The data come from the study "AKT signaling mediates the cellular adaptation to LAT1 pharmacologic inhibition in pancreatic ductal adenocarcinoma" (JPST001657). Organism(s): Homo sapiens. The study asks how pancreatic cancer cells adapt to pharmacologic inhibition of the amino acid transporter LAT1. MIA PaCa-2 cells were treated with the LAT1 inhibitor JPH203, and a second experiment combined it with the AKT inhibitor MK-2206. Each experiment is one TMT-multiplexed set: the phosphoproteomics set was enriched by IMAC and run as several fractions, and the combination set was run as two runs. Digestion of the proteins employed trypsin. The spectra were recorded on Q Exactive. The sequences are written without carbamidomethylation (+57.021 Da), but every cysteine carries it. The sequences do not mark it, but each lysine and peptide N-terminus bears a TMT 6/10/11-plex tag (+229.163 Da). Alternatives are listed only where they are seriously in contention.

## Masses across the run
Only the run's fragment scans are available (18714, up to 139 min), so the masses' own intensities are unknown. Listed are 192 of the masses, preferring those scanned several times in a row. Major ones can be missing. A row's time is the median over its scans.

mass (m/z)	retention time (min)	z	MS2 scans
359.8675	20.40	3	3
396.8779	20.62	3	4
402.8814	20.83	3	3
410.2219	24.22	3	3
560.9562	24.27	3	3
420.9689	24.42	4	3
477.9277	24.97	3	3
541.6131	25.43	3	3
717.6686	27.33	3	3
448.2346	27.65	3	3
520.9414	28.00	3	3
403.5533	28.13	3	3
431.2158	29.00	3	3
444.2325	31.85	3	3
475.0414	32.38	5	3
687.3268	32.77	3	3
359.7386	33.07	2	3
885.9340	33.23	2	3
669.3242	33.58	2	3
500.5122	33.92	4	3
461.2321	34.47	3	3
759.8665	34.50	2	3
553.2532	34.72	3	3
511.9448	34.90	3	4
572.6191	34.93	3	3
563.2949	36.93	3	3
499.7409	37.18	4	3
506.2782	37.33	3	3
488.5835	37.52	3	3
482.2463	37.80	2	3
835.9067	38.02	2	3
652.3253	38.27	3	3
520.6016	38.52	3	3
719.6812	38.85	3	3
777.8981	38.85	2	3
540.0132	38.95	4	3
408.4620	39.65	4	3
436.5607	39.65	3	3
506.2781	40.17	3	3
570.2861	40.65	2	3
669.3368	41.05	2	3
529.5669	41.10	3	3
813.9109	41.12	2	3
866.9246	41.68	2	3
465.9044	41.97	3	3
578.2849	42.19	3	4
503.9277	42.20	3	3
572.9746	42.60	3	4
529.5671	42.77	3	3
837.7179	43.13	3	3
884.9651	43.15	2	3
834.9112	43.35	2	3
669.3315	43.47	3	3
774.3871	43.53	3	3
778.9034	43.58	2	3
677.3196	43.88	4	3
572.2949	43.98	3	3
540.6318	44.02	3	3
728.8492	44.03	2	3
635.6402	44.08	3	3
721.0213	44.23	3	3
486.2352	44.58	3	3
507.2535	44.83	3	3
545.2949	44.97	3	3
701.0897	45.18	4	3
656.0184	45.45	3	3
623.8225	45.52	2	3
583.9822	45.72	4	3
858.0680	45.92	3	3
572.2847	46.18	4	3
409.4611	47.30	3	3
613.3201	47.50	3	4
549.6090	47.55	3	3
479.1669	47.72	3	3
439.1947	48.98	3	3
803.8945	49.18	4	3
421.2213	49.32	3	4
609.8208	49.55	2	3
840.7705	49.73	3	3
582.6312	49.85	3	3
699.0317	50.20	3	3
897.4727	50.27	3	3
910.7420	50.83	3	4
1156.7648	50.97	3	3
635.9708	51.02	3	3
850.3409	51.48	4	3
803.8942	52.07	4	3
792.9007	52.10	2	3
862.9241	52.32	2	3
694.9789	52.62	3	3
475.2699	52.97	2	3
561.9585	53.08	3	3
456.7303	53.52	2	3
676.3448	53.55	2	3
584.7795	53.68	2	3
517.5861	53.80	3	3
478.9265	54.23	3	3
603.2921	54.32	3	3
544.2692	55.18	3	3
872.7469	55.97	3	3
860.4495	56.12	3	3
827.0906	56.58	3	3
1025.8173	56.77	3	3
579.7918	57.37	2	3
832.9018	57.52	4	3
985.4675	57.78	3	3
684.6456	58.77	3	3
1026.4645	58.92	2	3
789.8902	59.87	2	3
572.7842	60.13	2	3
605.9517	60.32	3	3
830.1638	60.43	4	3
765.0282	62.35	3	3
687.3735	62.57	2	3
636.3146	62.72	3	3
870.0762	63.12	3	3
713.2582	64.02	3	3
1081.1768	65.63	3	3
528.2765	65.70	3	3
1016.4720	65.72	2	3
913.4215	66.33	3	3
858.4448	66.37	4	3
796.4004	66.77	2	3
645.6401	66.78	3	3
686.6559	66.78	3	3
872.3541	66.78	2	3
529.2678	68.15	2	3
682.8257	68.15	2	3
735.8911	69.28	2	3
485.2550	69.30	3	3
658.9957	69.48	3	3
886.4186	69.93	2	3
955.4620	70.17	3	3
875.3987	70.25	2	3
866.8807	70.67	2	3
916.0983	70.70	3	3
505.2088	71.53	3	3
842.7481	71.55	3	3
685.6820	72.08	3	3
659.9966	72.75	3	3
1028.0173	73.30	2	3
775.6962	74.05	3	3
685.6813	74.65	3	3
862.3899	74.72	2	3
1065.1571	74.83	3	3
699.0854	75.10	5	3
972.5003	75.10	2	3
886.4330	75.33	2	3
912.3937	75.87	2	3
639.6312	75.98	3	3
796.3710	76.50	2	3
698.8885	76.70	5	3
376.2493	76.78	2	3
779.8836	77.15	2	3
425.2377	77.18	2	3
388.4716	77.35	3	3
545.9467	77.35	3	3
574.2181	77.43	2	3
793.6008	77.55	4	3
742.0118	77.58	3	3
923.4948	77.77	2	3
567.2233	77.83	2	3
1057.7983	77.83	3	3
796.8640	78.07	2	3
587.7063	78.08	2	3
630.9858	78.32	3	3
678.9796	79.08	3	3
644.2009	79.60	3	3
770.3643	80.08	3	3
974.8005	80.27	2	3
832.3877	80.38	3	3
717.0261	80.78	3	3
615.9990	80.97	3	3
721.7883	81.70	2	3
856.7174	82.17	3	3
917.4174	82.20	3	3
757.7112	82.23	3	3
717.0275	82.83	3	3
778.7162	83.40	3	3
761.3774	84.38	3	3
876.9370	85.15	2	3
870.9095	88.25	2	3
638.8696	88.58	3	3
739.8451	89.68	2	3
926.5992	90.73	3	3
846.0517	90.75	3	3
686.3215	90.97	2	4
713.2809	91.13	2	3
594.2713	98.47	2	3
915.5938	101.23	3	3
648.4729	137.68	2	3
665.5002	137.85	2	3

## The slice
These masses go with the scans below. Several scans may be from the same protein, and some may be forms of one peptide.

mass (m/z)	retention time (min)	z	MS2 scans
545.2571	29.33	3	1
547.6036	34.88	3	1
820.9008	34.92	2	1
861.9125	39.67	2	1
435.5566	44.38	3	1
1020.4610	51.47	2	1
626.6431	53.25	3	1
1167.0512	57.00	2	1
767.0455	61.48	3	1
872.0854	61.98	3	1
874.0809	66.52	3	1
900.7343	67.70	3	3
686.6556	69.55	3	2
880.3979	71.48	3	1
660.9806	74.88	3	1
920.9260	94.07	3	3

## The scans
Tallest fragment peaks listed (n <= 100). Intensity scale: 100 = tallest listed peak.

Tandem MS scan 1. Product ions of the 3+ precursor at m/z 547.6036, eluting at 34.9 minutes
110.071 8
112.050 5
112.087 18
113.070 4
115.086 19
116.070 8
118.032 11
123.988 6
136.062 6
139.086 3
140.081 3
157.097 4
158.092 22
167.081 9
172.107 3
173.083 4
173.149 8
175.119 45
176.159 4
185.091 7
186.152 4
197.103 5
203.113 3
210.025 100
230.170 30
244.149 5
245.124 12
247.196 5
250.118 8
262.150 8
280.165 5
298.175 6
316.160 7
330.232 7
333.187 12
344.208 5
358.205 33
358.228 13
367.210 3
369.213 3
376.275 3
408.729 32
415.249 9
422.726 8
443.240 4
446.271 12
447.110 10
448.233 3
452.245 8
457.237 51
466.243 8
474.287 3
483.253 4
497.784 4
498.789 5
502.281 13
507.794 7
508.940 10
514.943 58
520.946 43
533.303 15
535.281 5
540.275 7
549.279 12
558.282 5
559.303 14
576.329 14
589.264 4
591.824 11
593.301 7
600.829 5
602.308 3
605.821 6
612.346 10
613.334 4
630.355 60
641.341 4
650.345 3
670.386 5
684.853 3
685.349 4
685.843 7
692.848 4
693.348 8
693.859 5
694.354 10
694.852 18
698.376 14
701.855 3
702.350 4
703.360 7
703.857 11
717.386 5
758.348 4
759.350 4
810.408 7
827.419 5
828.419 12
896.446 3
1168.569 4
Ions assigned: 175.119 -> y1, 262.150 -> y2, 333.187 -> y3, 446.271 -> y4, 533.303 -> y5, 630.355 -> y6, 358.228 -> b1, 415.249 -> b2, 502.281 -> b3, 559.303 -> b4, 358.205 -> b5²⁺, 422.726 -> b6²⁺, 158.092 -> y1-NH3, 245.124 -> y2-NH3, 316.160 -> y3-NH3, 612.346 -> y6-H2O, 613.334 -> y6-NH3, 828.419 -> y8-H3PO4, 593.301 -> y12-H3PO4²⁺, 698.376 -> b5-NH3, 827.419 -> b6-NH3, 457.237 -> b7-H3PO4²⁺, 549.279 -> b9-H3PO4²⁺, 589.264 -> b9-H2O²⁺, 605.821 -> b10-H3PO4²⁺, 641.341 -> b11-H3PO4²⁺, 684.853 -> b12-H3PO4²⁺, 330.232 -> a1, 474.287 -> a3, 514.943 -> p-H3PO4³⁺, 157.097 -> int(PS-CO), 167.081 -> int(PS-H2O), 185.091 -> int(PS), 280.165 -> int(PSL-H2O), 298.175 -> int(PSL), 369.213 -> int(PSLA), 112.087 -> immonium R-NH3, 230.170 -> cleaved tag, 685.349 -> b12-H3PO4²⁺ isotope
Proposed peptides:
#1 QGSGRES[Phospho]PSLASR	99%
Source protein: Ataxin-2-like protein (ATXN2L, Q8WWM7)

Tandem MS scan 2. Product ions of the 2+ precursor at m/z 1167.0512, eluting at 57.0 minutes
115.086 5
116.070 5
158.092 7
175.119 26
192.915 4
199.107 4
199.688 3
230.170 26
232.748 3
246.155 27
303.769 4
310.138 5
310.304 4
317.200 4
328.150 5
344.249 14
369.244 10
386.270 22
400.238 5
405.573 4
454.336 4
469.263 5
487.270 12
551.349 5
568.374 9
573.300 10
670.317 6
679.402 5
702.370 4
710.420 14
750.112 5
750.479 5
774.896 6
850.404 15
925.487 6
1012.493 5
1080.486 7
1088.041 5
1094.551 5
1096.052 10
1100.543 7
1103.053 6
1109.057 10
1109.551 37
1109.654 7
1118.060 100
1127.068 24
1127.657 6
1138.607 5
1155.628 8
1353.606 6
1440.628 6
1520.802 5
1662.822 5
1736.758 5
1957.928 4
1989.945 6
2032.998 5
Ions assigned: 175.119 -> y1, 246.155 -> y2, 573.300 -> y5, 850.404 -> y7, 1080.486 -> y9, 1353.606 -> y12, 1440.628 -> y13, 386.270 -> b1, 158.092 -> y1-NH3, 670.317 -> y6-NH3, 1736.758 -> y16-H3PO4, 568.374 -> b3-H3PO4, 1155.628 -> b9-H3PO4, 774.896 -> b12-H3PO4²⁺, 1662.822 -> b13-H3PO4, 1989.945 -> b16-H3PO4, 1118.060 -> p-H3PO4²⁺, 199.107 -> int(PT), 310.138 -> int(PTE-H2O), 328.150 -> int(PTE), 230.170 -> cleaved tag
Proposed peptides:
#1 RIS[Phospho]QVSSGETEYNPTEAR	95%
Source protein: Neurobeachin-like protein 2 (NBEAL2, Q6ZNJ1)

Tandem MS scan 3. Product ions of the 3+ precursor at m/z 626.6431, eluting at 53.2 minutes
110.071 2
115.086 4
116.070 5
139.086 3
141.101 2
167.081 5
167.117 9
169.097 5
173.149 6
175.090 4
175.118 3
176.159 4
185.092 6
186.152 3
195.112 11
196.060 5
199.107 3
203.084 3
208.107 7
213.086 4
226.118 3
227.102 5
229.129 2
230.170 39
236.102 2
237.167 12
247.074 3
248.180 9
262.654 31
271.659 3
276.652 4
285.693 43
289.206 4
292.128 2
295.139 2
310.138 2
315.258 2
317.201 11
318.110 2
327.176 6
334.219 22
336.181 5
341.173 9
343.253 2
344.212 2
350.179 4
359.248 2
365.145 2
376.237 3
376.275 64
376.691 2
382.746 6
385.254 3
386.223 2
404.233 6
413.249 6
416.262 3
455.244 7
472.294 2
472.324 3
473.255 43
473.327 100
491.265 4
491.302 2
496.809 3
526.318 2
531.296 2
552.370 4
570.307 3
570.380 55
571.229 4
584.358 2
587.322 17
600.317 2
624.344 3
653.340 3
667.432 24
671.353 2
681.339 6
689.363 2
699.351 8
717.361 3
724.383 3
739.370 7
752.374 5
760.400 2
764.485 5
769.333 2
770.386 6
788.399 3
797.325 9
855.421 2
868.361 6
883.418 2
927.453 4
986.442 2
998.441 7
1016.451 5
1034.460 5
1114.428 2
Ions assigned: 376.275 -> y1, 473.327 -> y2, 237.167 -> y2²⁺, 570.380 -> y3, 285.693 -> y3²⁺, 667.432 -> y4, 334.219 -> y4²⁺, 764.485 -> y5, 382.746 -> y5²⁺, 317.201 -> b1, 404.233 -> b2, 571.229 -> b3, 797.325 -> b5, 868.361 -> b6, 1114.428 -> b8, 359.248 -> y1-NH3, 552.370 -> y3-H2O, 386.223 -> b2-H2O, 473.255 -> b3-H3PO4, 570.307 -> b4-H3PO4, 699.351 -> b5-H3PO4, 770.386 -> b6-H3PO4, 1016.451 -> b8-H3PO4, 289.206 -> a1, 376.237 -> a2, 769.333 -> a5, 167.117 -> int(PP-CO), 175.090 -> int(AM-CO), 185.092 -> int(DP-CO), 195.112 -> int(PP), 199.107 -> int(PE-CO), 203.084 -> int(AM), 213.086 -> int(DP), 227.102 -> int(PE), 247.074 -> int(MD), 310.138 -> int(DPP), 318.110 -> int(AMD), 230.170 -> cleaved tag
Proposed peptides:
#1 SSS[Phospho]PEAMDPPPPK	98%
Source protein: Zinc finger protein 580 (ZNF580, Q9UK33)

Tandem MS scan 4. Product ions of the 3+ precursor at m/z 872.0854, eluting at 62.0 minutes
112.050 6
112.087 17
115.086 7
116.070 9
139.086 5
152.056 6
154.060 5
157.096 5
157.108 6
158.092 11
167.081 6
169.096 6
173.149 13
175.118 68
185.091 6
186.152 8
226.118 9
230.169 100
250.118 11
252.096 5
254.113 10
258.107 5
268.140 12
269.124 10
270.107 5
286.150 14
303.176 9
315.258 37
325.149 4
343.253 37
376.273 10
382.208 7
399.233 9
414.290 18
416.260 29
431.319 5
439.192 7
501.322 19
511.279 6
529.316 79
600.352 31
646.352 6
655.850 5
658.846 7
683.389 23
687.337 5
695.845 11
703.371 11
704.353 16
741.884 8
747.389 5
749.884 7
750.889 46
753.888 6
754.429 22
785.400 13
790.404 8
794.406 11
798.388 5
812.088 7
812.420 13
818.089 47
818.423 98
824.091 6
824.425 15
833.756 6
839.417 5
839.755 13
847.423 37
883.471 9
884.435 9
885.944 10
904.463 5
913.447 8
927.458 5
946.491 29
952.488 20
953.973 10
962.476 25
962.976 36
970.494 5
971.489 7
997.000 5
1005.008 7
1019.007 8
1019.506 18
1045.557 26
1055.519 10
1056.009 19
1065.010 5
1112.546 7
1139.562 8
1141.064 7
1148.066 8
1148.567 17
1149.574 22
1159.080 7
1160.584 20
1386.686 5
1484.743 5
Ions assigned: 175.118 -> y1, 303.176 -> y2, 416.260 -> y3, 646.352 -> y5, 703.371 -> y6, 790.404 -> y7, 847.423 -> y8, 946.491 -> y9, 1045.557 -> y10, 1160.584 -> y11, 658.846 -> y12²⁺, 750.889 -> y14²⁺, 343.253 -> b1, 414.290 -> b2, 529.316 -> b3, 600.352 -> b4, 747.389 -> b5, 818.423 -> b6, 157.108 -> y1-H2O, 158.092 -> y1-NH3, 286.150 -> y2-NH3, 399.233 -> y3-NH3, 1386.686 -> y13-NH3, 741.884 -> y14-H2O²⁺, 785.400 -> y15-H3PO4²⁺, 683.389 -> b5-CH4SO, 754.429 -> b6-CH4SO, 883.471 -> b7-CH4SO, 315.258 -> a1, 501.322 -> a3, 839.417 -> p-H3PO4³⁺, 157.096 -> int(VG), 167.081 -> int(PS-H2O), 185.091 -> int(PS), 258.107 -> int(ADA), 112.087 -> immonium R-NH3, 230.169 -> cleaved tag, 839.755 -> p-H3PO4³⁺ isotope
Proposed peptides:
#1 LADAM[Oxidation]AES[Phospho]PSRDVVGSGTELQR	98%
Source protein: BCAS3 microtubule associated cell migration factor (BCAS3, Q9H6U6)

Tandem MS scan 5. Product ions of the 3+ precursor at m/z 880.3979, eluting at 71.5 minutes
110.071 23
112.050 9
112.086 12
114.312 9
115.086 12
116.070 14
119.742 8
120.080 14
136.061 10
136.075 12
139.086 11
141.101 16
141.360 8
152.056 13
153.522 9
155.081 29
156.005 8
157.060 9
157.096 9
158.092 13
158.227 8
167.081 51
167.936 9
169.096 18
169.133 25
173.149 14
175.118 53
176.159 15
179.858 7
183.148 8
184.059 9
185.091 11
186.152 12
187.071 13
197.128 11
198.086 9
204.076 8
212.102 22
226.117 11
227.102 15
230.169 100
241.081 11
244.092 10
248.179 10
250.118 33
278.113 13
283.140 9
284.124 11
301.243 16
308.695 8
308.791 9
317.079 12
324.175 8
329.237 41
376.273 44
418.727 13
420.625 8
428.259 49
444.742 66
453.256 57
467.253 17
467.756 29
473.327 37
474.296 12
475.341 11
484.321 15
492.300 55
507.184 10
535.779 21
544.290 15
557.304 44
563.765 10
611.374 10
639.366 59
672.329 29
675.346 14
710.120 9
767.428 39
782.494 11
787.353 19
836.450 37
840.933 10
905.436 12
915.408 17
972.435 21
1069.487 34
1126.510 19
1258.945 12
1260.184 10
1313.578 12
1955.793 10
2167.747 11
Ions assigned: 175.118 -> y1, 428.259 -> y4, 557.304 -> y5, 672.329 -> y6, 787.353 -> y7, 915.408 -> y9, 972.435 -> y10, 1069.487 -> y11, 1126.510 -> y12, 563.765 -> y12²⁺, 329.237 -> b1, 492.300 -> b2, 639.366 -> b3, 767.428 -> b4, 158.092 -> y1-NH3, 474.296 -> b2-H2O, 836.450 -> b5-H3PO4, 301.243 -> a1, 611.374 -> a3, 212.102 -> int(GPG), 226.117 -> int(PGA), 244.092 -> int(GEG), 283.140 -> int(PGGA), 284.124 -> int(EGP), 112.086 -> immonium R-NH3, 120.080 -> immonium F, 136.075 -> immonium Y, 230.169 -> cleaved tag
Proposed peptides:
#1 VYFQS[Phospho]PPGAAGEGPGGADDEGPVR	90%
Source protein: Protein phosphatase 1 regulatory subunit 14B (PPP1R14B, Q96C90)

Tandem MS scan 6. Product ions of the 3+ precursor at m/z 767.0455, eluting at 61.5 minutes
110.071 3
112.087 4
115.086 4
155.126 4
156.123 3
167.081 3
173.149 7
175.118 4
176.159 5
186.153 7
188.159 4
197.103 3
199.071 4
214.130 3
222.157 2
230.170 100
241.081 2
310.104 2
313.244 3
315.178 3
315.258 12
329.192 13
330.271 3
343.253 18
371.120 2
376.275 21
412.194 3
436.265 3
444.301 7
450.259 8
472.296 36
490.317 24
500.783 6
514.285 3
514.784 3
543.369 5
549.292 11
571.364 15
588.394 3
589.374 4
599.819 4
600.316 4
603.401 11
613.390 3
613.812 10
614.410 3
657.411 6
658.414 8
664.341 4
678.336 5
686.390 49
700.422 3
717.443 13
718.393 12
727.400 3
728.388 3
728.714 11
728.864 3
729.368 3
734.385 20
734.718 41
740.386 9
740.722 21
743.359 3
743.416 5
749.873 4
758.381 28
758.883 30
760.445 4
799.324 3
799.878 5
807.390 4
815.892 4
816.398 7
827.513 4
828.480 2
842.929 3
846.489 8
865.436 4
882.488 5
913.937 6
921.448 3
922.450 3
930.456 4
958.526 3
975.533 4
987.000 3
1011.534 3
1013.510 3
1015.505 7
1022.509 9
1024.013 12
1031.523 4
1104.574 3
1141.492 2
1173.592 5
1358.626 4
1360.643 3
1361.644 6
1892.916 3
Ions assigned: 376.275 -> y1, 490.317 -> y2, 603.401 -> y3, 717.443 -> y4, 846.489 -> y5, 975.533 -> y6, 1104.574 -> y7, 343.253 -> b1, 472.296 -> b2, 571.364 -> b3, 686.390 -> b4, 743.416 -> b5, 450.259 -> b6²⁺, 514.784 -> b7²⁺, 700.422 -> y4-NH3, 828.480 -> y5-H2O, 1173.592 -> y8-H3PO4, 758.381 -> y11-H3PO4²⁺, 815.892 -> y12-H3PO4²⁺, 865.436 -> y13-H3PO4²⁺, 882.488 -> b6-NH3, 1011.534 -> b7-NH3, 549.292 -> b8-H3PO4²⁺, 613.812 -> b9-H3PO4²⁺, 678.336 -> b10-H3PO4²⁺, 799.878 -> b12-H3PO4²⁺, 315.258 -> a1, 444.301 -> a2, 543.369 -> a3, 734.385 -> p-H3PO4³⁺, 214.130 -> int(GR), 112.087 -> immonium R-NH3, 230.170 -> cleaved tag, 734.718 -> p-H3PO4³⁺ isotope, 758.883 -> y11-H3PO4²⁺ isotope, 816.398 -> y12-H3PO4²⁺ isotope
Proposed peptides:
#1 LEVN[Deamidated]GRES[Phospho]EEENLNK	90%
Source protein: Double-stranded RNA-binding protein Staufen homolog 1 (STAU1, O95793)

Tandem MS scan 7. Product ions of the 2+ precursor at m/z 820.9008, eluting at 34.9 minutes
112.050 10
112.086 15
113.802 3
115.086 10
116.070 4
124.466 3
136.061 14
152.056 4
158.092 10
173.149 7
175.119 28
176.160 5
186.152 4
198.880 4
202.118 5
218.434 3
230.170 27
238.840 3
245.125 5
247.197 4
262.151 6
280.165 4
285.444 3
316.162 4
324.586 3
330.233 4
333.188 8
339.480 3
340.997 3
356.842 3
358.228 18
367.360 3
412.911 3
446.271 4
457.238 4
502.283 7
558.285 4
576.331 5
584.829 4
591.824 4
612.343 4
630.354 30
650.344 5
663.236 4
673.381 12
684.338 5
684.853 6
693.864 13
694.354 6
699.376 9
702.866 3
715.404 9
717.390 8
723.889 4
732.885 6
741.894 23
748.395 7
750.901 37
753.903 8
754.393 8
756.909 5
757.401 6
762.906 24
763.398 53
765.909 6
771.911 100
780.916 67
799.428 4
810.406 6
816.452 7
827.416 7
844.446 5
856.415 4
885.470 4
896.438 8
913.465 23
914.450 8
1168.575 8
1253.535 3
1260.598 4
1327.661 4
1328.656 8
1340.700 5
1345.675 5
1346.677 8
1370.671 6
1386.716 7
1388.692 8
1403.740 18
The same neutral mass as scan 1, in a different charge state and at about the same time. Recurring here: scan 1's b1, b3, y1, y2, y3, y4 and y6.
Ions assigned: 175.119 -> y1, 262.151 -> y2, 333.188 -> y3, 446.271 -> y4, 630.354 -> y6, 358.228 -> b1, 502.283 -> b3, 715.404 -> b5, 844.446 -> b6, 158.092 -> y1-NH3, 245.125 -> y2-NH3, 316.162 -> y3-NH3, 612.343 -> y6-H2O, 699.376 -> y7-H3PO4, 827.416 -> b6-NH3, 913.465 -> b7-H3PO4, 457.238 -> b7-H3PO4²⁺, 684.853 -> b12-H3PO4²⁺, 330.233 -> a1, 816.452 -> a6, 771.911 -> p-H3PO4²⁺, 112.086 -> immonium R-NH3, 230.170 -> cleaved tag
Proposed peptides:
#1 QGSGRES[Phospho]PSLASR	98%
Source protein: Ataxin-2-like protein (ATXN2L, Q8WWM7)

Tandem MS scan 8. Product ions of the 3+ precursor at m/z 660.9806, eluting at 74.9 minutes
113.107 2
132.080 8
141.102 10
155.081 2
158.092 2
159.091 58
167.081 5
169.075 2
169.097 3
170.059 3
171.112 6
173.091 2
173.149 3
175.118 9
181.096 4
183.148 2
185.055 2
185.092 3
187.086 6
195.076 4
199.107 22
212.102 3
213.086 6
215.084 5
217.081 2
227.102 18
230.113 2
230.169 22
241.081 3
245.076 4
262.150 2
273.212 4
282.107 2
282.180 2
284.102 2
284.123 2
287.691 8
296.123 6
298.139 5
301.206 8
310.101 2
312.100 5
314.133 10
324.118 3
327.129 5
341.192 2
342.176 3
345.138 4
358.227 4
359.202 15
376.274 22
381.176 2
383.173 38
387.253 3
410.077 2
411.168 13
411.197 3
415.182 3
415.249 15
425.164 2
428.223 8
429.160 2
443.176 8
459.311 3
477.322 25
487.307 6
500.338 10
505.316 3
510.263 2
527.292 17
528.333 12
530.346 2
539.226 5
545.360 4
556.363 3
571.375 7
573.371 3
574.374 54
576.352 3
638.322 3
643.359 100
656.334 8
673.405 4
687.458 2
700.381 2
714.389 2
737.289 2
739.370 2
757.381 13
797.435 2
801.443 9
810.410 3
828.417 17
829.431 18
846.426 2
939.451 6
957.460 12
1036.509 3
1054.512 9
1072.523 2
Ions assigned: 175.118 -> y1, 262.150 -> y2, 359.202 -> y3, 301.206 -> b1, 358.227 -> b2, 415.249 -> b3, 528.333 -> b4, 643.359 -> b5, 829.431 -> b6, 158.092 -> y1-NH3, 341.192 -> y3-H2O, 342.176 -> y3-NH3, 428.223 -> y4-H3PO4, 527.292 -> y5-H3PO4, 656.334 -> y6-H3PO4, 737.289 -> y6-NH3, 757.381 -> y7-H3PO4, 828.417 -> y8-H3PO4, 957.460 -> y9-H3PO4, 1054.512 -> y10-H3PO4, 273.212 -> a1, 387.253 -> a3, 500.338 -> a4, 801.443 -> a6, 155.081 -> int(AT-H2O), 167.081 -> int(PS-H2O), 171.112 -> int(GL), 173.091 -> int(AT), 185.092 -> int(PS), 199.107 -> int(PE-CO), 227.102 -> int(PE), 298.139 -> int(PEA), 159.091 -> immonium W, 230.169 -> cleaved tag
Proposed peptides:
#1 AGGLDWPEATEVS[Phospho]PSR	99%
Source protein: Plakophilin-3 (PKP3, Q9Y446)

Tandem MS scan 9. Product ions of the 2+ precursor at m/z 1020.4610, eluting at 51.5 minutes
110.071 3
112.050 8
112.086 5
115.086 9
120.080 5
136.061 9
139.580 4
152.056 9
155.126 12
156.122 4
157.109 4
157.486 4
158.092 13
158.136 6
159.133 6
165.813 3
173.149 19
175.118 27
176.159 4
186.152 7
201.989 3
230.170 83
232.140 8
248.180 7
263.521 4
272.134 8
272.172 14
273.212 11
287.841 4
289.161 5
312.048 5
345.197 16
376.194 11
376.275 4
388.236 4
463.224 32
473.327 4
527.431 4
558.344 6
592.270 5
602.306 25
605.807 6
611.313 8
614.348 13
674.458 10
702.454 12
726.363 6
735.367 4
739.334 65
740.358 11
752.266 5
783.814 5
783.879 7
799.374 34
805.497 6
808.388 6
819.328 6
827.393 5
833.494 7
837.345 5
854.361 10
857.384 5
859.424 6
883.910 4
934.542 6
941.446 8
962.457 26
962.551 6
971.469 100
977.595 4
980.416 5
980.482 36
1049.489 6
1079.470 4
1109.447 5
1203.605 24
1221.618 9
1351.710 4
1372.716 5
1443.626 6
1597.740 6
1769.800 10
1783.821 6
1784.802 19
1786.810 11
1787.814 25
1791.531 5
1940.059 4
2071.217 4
Ions assigned: 175.118 -> y1, 232.140 -> y2, 289.161 -> y3, 376.194 -> y4, 463.224 -> y5, 592.270 -> y6, 739.334 -> y7, 854.361 -> y8, 345.197 -> b1, 702.454 -> b2, 833.494 -> b3, 157.109 -> y1-H2O, 158.092 -> y1-NH3, 272.134 -> y3-NH3, 1109.447 -> y11-H3PO4, 1597.740 -> y13-H3PO4, 799.374 -> y13-H3PO4²⁺, 1203.605 -> b7-H3PO4, 602.306 -> b7-H3PO4²⁺, 740.358 -> b9-H3PO4²⁺, 783.879 -> b10-H3PO4²⁺, 827.393 -> b11-H3PO4²⁺, 674.458 -> a2, 805.497 -> a3, 971.469 -> p-H3PO4²⁺, 112.086 -> immonium R-NH3, 120.080 -> immonium F, 230.170 -> cleaved tag
Proposed peptides:
#1 DKMEGS[Phospho]DFESSGGR	99%
Source protein: Inhibitor of growth protein 5 (ING5, Q8WYH8)

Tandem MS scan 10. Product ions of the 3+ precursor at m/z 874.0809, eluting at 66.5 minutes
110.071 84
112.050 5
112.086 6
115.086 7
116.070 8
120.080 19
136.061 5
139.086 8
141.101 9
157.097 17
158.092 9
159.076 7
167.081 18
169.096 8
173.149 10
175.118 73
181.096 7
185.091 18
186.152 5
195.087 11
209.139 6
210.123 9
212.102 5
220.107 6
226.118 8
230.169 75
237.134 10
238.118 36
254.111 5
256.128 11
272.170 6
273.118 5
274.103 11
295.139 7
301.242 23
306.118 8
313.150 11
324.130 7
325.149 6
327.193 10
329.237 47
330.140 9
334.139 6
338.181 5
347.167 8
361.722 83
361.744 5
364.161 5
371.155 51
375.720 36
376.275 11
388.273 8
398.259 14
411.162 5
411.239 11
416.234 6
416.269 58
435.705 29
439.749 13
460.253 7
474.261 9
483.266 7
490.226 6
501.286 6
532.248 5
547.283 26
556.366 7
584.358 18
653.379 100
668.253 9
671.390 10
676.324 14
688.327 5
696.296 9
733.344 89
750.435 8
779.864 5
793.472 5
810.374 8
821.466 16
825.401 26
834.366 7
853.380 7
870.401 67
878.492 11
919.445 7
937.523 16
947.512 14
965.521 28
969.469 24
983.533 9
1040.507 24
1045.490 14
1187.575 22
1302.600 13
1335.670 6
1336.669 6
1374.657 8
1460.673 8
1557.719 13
Ions assigned: 175.118 -> y1, 347.167 -> y3, 460.253 -> y4, 547.283 -> y5, 676.324 -> y6, 733.344 -> y7, 870.401 -> y8, 435.705 -> y8²⁺, 969.469 -> y9, 1040.507 -> y10, 1187.575 -> y11, 1302.600 -> y12, 1460.673 -> y14, 1557.719 -> y15, 329.237 -> b1, 416.269 -> b2, 584.358 -> b4, 919.445 -> b7, 158.092 -> y1-NH3, 273.118 -> y2-NH3, 330.140 -> y3-NH3, 853.380 -> y8-NH3, 398.259 -> b2-H2O, 653.379 -> b5-H3PO4, 750.435 -> b6-H3PO4, 821.466 -> b7-H3PO4, 878.492 -> b8-H3PO4, 965.521 -> b9-H3PO4, 1045.490 -> b9-H2O, 1335.670 -> b13-H3PO4, 301.242 -> a1, 388.273 -> a2, 556.366 -> a4, 141.101 -> int(PA-CO), 157.097 -> int(SP-CO), 159.076 -> int(SA), 167.081 -> int(SP-H2O), 169.096 -> int(PA), 185.091 -> int(SP), 195.087 -> int(HG), 209.139 -> int(VH-CO), 226.118 -> int(PAG), 237.134 -> int(VH), 238.118 -> int(SPA-H2O), 256.128 -> int(SPA), 274.103 -> int(SAD), 306.118 -> int(HGE-H2O), 313.150 -> int(PAGS), 324.130 -> int(HGE), 334.139 -> int(ADF), 371.155 -> int(PSAD), 411.162 -> int(HGES), 110.071 -> immonium H, 112.086 -> immonium R-NH3, 120.080 -> immonium F, 230.169 -> cleaved tag, 1336.669 -> b13-H3PO4 isotope
Proposed peptides:
#1 VSPAS[Phospho]PAGSPSADFAVHGESLGDR	99%
Source protein: Endosome-associated-trafficking regulator 1 (ENTR1, Q96C92)

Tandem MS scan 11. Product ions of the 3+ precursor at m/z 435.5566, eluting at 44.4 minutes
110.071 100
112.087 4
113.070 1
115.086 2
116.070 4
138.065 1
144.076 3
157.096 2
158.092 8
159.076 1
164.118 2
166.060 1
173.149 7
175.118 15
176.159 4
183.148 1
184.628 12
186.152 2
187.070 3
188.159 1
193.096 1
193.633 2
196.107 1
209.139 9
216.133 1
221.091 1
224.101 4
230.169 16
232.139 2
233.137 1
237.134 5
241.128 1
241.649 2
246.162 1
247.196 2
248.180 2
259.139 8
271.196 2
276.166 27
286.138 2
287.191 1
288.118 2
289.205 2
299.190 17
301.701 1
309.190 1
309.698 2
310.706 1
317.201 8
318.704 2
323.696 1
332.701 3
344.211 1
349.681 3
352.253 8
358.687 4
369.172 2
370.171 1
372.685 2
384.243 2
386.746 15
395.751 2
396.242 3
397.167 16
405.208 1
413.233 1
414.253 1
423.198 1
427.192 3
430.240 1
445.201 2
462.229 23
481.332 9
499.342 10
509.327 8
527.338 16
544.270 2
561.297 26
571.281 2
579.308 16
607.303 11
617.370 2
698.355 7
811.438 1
Ions assigned: 175.118 -> y1, 276.166 -> y2, 405.208 -> y3, 462.229 -> y4, 561.297 -> y5, 698.355 -> y6, 349.681 -> y6²⁺, 811.438 -> y7, 397.167 -> b1, 607.303 -> b3, 372.685 -> b4²⁺, 158.092 -> y1-NH3, 259.139 -> y2-NH3, 445.201 -> y4-NH3, 544.270 -> y5-NH3, 396.242 -> b2-H3PO4, 509.327 -> b3-H3PO4, 323.696 -> b4-H3PO4²⁺, 369.172 -> a1, 579.308 -> a3, 157.096 -> int(VG), 159.076 -> int(GE-CO), 187.070 -> int(GE), 209.139 -> int(HV-CO), 237.134 -> int(HV), 286.138 -> int(VGE), 288.118 -> int(GET), 423.198 -> int(HVGE), 110.071 -> immonium H, 112.087 -> immonium R-NH3, 230.169 -> cleaved tag
Proposed peptides:
#1 S[Phospho]PLHVGETR	99%
Source protein: Transcription intermediary factor 1-alpha (TRIM24, O15164)

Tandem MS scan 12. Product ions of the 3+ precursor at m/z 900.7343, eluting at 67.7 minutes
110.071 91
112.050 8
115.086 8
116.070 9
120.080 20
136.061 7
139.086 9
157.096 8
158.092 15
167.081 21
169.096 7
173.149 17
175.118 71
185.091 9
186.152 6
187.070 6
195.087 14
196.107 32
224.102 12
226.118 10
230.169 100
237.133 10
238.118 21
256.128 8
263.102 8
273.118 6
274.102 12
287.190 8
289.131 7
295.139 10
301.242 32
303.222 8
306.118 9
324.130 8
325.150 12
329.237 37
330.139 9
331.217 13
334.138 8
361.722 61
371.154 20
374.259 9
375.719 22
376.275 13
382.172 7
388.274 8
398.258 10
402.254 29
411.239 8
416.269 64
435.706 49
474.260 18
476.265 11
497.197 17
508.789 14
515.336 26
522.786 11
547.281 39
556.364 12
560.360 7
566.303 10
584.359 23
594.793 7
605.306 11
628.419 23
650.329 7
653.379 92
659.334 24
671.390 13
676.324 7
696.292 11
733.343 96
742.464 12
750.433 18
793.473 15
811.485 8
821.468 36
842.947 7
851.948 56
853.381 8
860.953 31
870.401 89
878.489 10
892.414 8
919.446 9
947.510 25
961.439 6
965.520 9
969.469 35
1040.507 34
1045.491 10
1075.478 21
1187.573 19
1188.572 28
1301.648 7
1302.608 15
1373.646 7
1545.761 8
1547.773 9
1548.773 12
Compared with scan 10, the neutral mass is about 79.96 Da heavier. The peaks in common include that scan's y6, y7, y8, y8²⁺, y9, y10, y11 and y12.
Ions assigned: 175.118 -> y1, 547.281 -> y5, 676.324 -> y6, 733.343 -> y7, 870.401 -> y8, 435.706 -> y8²⁺, 969.469 -> y9, 1040.507 -> y10, 1187.573 -> y11, 1302.608 -> y12, 1373.646 -> y13, 329.237 -> b1, 416.269 -> b2, 584.359 -> b4, 919.446 -> b7, 158.092 -> y1-NH3, 273.118 -> y2-NH3, 330.139 -> y3-NH3, 853.381 -> y8-NH3, 398.258 -> b2-H2O, 653.379 -> b5-H3PO4, 750.433 -> b6-H3PO4, 821.468 -> b7-H3PO4, 878.489 -> b8-H3PO4, 965.520 -> b9-H3PO4, 1045.491 -> b9-H2O, 301.242 -> a1, 388.274 -> a2, 556.364 -> a4, 157.096 -> int(SP-CO), 167.081 -> int(SP-H2O), 169.096 -> int(PA), 185.091 -> int(SP), 187.070 -> int(AD), 195.087 -> int(HG), 226.118 -> int(PAG), 237.133 -> int(VH), 238.118 -> int(SPA-H2O), 256.128 -> int(SPA), 263.102 -> int(DF), 274.102 -> int(GES), 306.118 -> int(HGE-H2O), 324.130 -> int(HGE), 334.138 -> int(ADF), 110.071 -> immonium H, 120.080 -> immonium F, 230.169 -> cleaved tag, 1188.572 -> y11 isotope
Proposed peptides:
#1 VSPAS[Phospho]PAGSPS[Phospho]ADFAVHGESLGDR	65%
#2 VSPAS[Phospho]PAGS[Phospho]PSADFAVHGESLGDR	35%
Positional isomers that this scan does not fully resolve.
Source protein: Endosome-associated-trafficking regulator 1 (ENTR1, Q96C92)

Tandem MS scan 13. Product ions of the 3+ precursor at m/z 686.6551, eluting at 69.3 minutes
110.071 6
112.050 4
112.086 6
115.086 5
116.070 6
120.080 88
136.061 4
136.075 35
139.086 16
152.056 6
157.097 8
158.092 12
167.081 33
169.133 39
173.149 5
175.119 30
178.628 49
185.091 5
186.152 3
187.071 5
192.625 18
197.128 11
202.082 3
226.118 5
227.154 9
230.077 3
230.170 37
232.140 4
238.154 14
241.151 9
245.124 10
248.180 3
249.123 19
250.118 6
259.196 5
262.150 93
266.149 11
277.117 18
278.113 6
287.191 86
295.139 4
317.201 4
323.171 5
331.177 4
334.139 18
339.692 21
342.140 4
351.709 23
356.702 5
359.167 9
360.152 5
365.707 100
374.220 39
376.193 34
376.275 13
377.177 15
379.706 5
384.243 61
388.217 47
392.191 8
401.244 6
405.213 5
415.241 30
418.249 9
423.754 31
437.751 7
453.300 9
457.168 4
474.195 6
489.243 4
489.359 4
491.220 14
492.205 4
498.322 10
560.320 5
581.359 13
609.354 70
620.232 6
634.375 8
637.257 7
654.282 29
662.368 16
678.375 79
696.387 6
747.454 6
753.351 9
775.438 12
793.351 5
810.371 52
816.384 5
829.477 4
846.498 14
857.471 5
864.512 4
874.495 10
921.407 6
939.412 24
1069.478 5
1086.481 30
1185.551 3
Ions assigned: 175.119 -> y1, 262.150 -> y2, 376.193 -> y3, 287.191 -> b1, 384.243 -> b2, 609.354 -> b4, 158.092 -> y1-NH3, 245.124 -> y2-NH3, 359.167 -> y3-NH3, 921.407 -> y8-NH3, 678.375 -> b5-H3PO4, 874.495 -> b7-H3PO4, 259.196 -> a1, 453.300 -> a3, 581.359 -> a4, 323.171 -> int(PPQ), 334.139 -> int(FEG), 491.220 -> int(VYNN), 112.086 -> immonium R-NH3, 120.080 -> immonium F, 136.075 -> immonium Y, 230.170 -> cleaved tag
Proposed peptides:
#1 GPPQS[Phospho]PVFEGVYNNSR selected as M+1	35%
#2 GPPQSPVFEGVY[Phospho]NN[Deamidated]SR	30%
#3 GPPQSPVFEGVY[Phospho]N[Deamidated]NSR	5%
Source protein: Ataxin-2-like protein (ATXN2L, Q8WWM7), if the peptide is right

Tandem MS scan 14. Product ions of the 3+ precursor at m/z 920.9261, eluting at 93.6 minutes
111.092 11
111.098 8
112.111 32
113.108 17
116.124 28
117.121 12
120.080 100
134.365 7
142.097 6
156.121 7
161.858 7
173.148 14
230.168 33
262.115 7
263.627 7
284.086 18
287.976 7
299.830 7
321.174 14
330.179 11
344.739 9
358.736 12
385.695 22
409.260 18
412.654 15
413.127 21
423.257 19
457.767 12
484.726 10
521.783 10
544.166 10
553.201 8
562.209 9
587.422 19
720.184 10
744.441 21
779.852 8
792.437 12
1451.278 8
Ions assigned: -
Proposed peptides: no peptide assigned

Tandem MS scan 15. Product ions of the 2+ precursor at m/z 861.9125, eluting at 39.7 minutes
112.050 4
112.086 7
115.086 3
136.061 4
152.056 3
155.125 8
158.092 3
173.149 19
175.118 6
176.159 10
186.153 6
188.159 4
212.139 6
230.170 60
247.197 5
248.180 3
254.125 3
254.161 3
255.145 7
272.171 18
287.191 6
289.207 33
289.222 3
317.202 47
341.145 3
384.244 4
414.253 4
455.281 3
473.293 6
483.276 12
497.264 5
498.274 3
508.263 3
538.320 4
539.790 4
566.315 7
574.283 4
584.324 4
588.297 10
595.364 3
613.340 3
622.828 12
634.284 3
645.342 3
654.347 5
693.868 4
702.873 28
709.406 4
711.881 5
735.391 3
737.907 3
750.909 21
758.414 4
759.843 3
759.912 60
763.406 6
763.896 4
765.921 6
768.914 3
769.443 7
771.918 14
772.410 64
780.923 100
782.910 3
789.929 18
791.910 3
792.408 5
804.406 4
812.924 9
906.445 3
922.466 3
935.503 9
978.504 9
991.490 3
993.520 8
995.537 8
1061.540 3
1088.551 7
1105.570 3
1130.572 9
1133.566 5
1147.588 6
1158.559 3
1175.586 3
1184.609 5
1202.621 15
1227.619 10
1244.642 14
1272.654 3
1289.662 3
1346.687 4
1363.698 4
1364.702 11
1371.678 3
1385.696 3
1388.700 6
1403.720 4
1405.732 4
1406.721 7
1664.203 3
Ions assigned: 175.118 -> y1, 272.171 -> y2, 769.443 -> y6, 995.537 -> y8, 498.274 -> y8²⁺, 317.202 -> b1, 414.253 -> b2, 158.092 -> y1-NH3, 254.161 -> y2-H2O, 255.145 -> y2-NH3, 978.504 -> y8-NH3, 483.276 -> b3-H3PO4, 289.207 -> a1, 812.924 -> p-H3PO4²⁺, 112.086 -> immonium R-NH3, 230.170 -> cleaved tag
Proposed peptides:
#1 SPS[Phospho]M[Oxidation]PENLNRPR	99%
Source protein: M-phase inducer phosphatase 3 (CDC25C, P30307)

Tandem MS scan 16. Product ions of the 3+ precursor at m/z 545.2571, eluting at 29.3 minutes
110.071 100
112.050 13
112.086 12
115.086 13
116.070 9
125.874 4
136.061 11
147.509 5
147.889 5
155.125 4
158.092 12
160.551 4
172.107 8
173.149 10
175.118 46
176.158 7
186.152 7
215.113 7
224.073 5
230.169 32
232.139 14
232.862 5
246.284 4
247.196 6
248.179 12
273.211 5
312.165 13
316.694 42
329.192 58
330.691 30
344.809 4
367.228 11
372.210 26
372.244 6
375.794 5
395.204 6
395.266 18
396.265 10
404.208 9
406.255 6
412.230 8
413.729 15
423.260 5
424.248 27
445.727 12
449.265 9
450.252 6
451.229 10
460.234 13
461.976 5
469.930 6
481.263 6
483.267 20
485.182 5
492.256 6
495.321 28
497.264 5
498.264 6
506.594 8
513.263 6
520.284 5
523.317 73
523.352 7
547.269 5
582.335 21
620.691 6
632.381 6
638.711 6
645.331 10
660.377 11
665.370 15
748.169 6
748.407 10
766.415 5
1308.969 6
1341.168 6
Ions assigned: 175.118 -> y1, 232.139 -> y2, 329.192 -> y3, 367.228 -> b1, 424.248 -> b2, 523.317 -> b3, 660.377 -> b4, 330.691 -> b4²⁺, 404.208 -> b5²⁺, 158.092 -> y1-NH3, 215.113 -> y2-NH3, 312.165 -> y3-NH3, 412.230 -> y4-H3PO4, 483.267 -> y5-H3PO4, 582.335 -> y6-H3PO4, 395.204 -> b5-H2O²⁺, 495.321 -> a3, 632.381 -> a4, 110.071 -> immonium H, 112.086 -> immonium R-NH3, 230.169 -> cleaved tag
Proposed peptides:
#1 HGVHM[Oxidation]M[Oxidation]VAT[Phospho]PGR	99%
Source protein: Probable ATP-dependent RNA helicase DDX41 (DDX41, Q9UJV9)

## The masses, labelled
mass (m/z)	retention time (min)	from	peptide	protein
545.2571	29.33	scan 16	HGVHM[Oxidation]M[Oxidation]VAT[Phospho]PGR	DDX41
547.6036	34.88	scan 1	QGSGRES[Phospho]PSLASR	ATXN2L
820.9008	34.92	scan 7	QGSGRES[Phospho]PSLASR	ATXN2L
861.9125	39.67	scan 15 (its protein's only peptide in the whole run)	SPS[Phospho]M[Oxidation]PENLNRPR	CDC25C (rests on one peptide)
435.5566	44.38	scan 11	S[Phospho]PLHVGETR	TRIM24
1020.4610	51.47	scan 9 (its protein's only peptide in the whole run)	DKMEGS[Phospho]DFESSGGR	ING5 (rests on one peptide)
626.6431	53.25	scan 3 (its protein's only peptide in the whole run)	SSS[Phospho]PEAMDPPPPK	ZNF580 (rests on one peptide)
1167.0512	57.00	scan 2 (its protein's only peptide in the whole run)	RIS[Phospho]QVSSGETEYNPTEAR	NBEAL2 (rests on one peptide)
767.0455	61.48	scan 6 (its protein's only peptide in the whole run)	LEVN[Deamidated]GRES[Phospho]EEENLNK	STAU1 (rests on one peptide)
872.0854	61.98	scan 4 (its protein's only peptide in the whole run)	LADAM[Oxidation]AES[Phospho]PSRDVVGSGTELQR	BCAS3 (rests on one peptide)
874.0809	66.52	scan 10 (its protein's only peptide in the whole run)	VSPAS[Phospho]PAGSPSADFAVHGESLGDR	ENTR1 (rests on one peptide)
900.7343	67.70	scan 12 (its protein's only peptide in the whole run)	VSPAS[Phospho]PAGSPS[Phospho]ADFAVHGESLGDR (site uncertain)	ENTR1 (rests on one peptide)
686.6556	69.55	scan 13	GPPQS[Phospho]PVFEGVYNNSR selected as M+1 (only a guess)	ATXN2L, if the peptide is right
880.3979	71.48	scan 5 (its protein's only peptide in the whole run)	VYFQS[Phospho]PPGAAGEGPGGADDEGPVR	PPP1R14B (rests on one peptide)
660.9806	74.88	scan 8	AGGLDWPEATEVS[Phospho]PSR	PKP3
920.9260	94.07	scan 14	unknown	-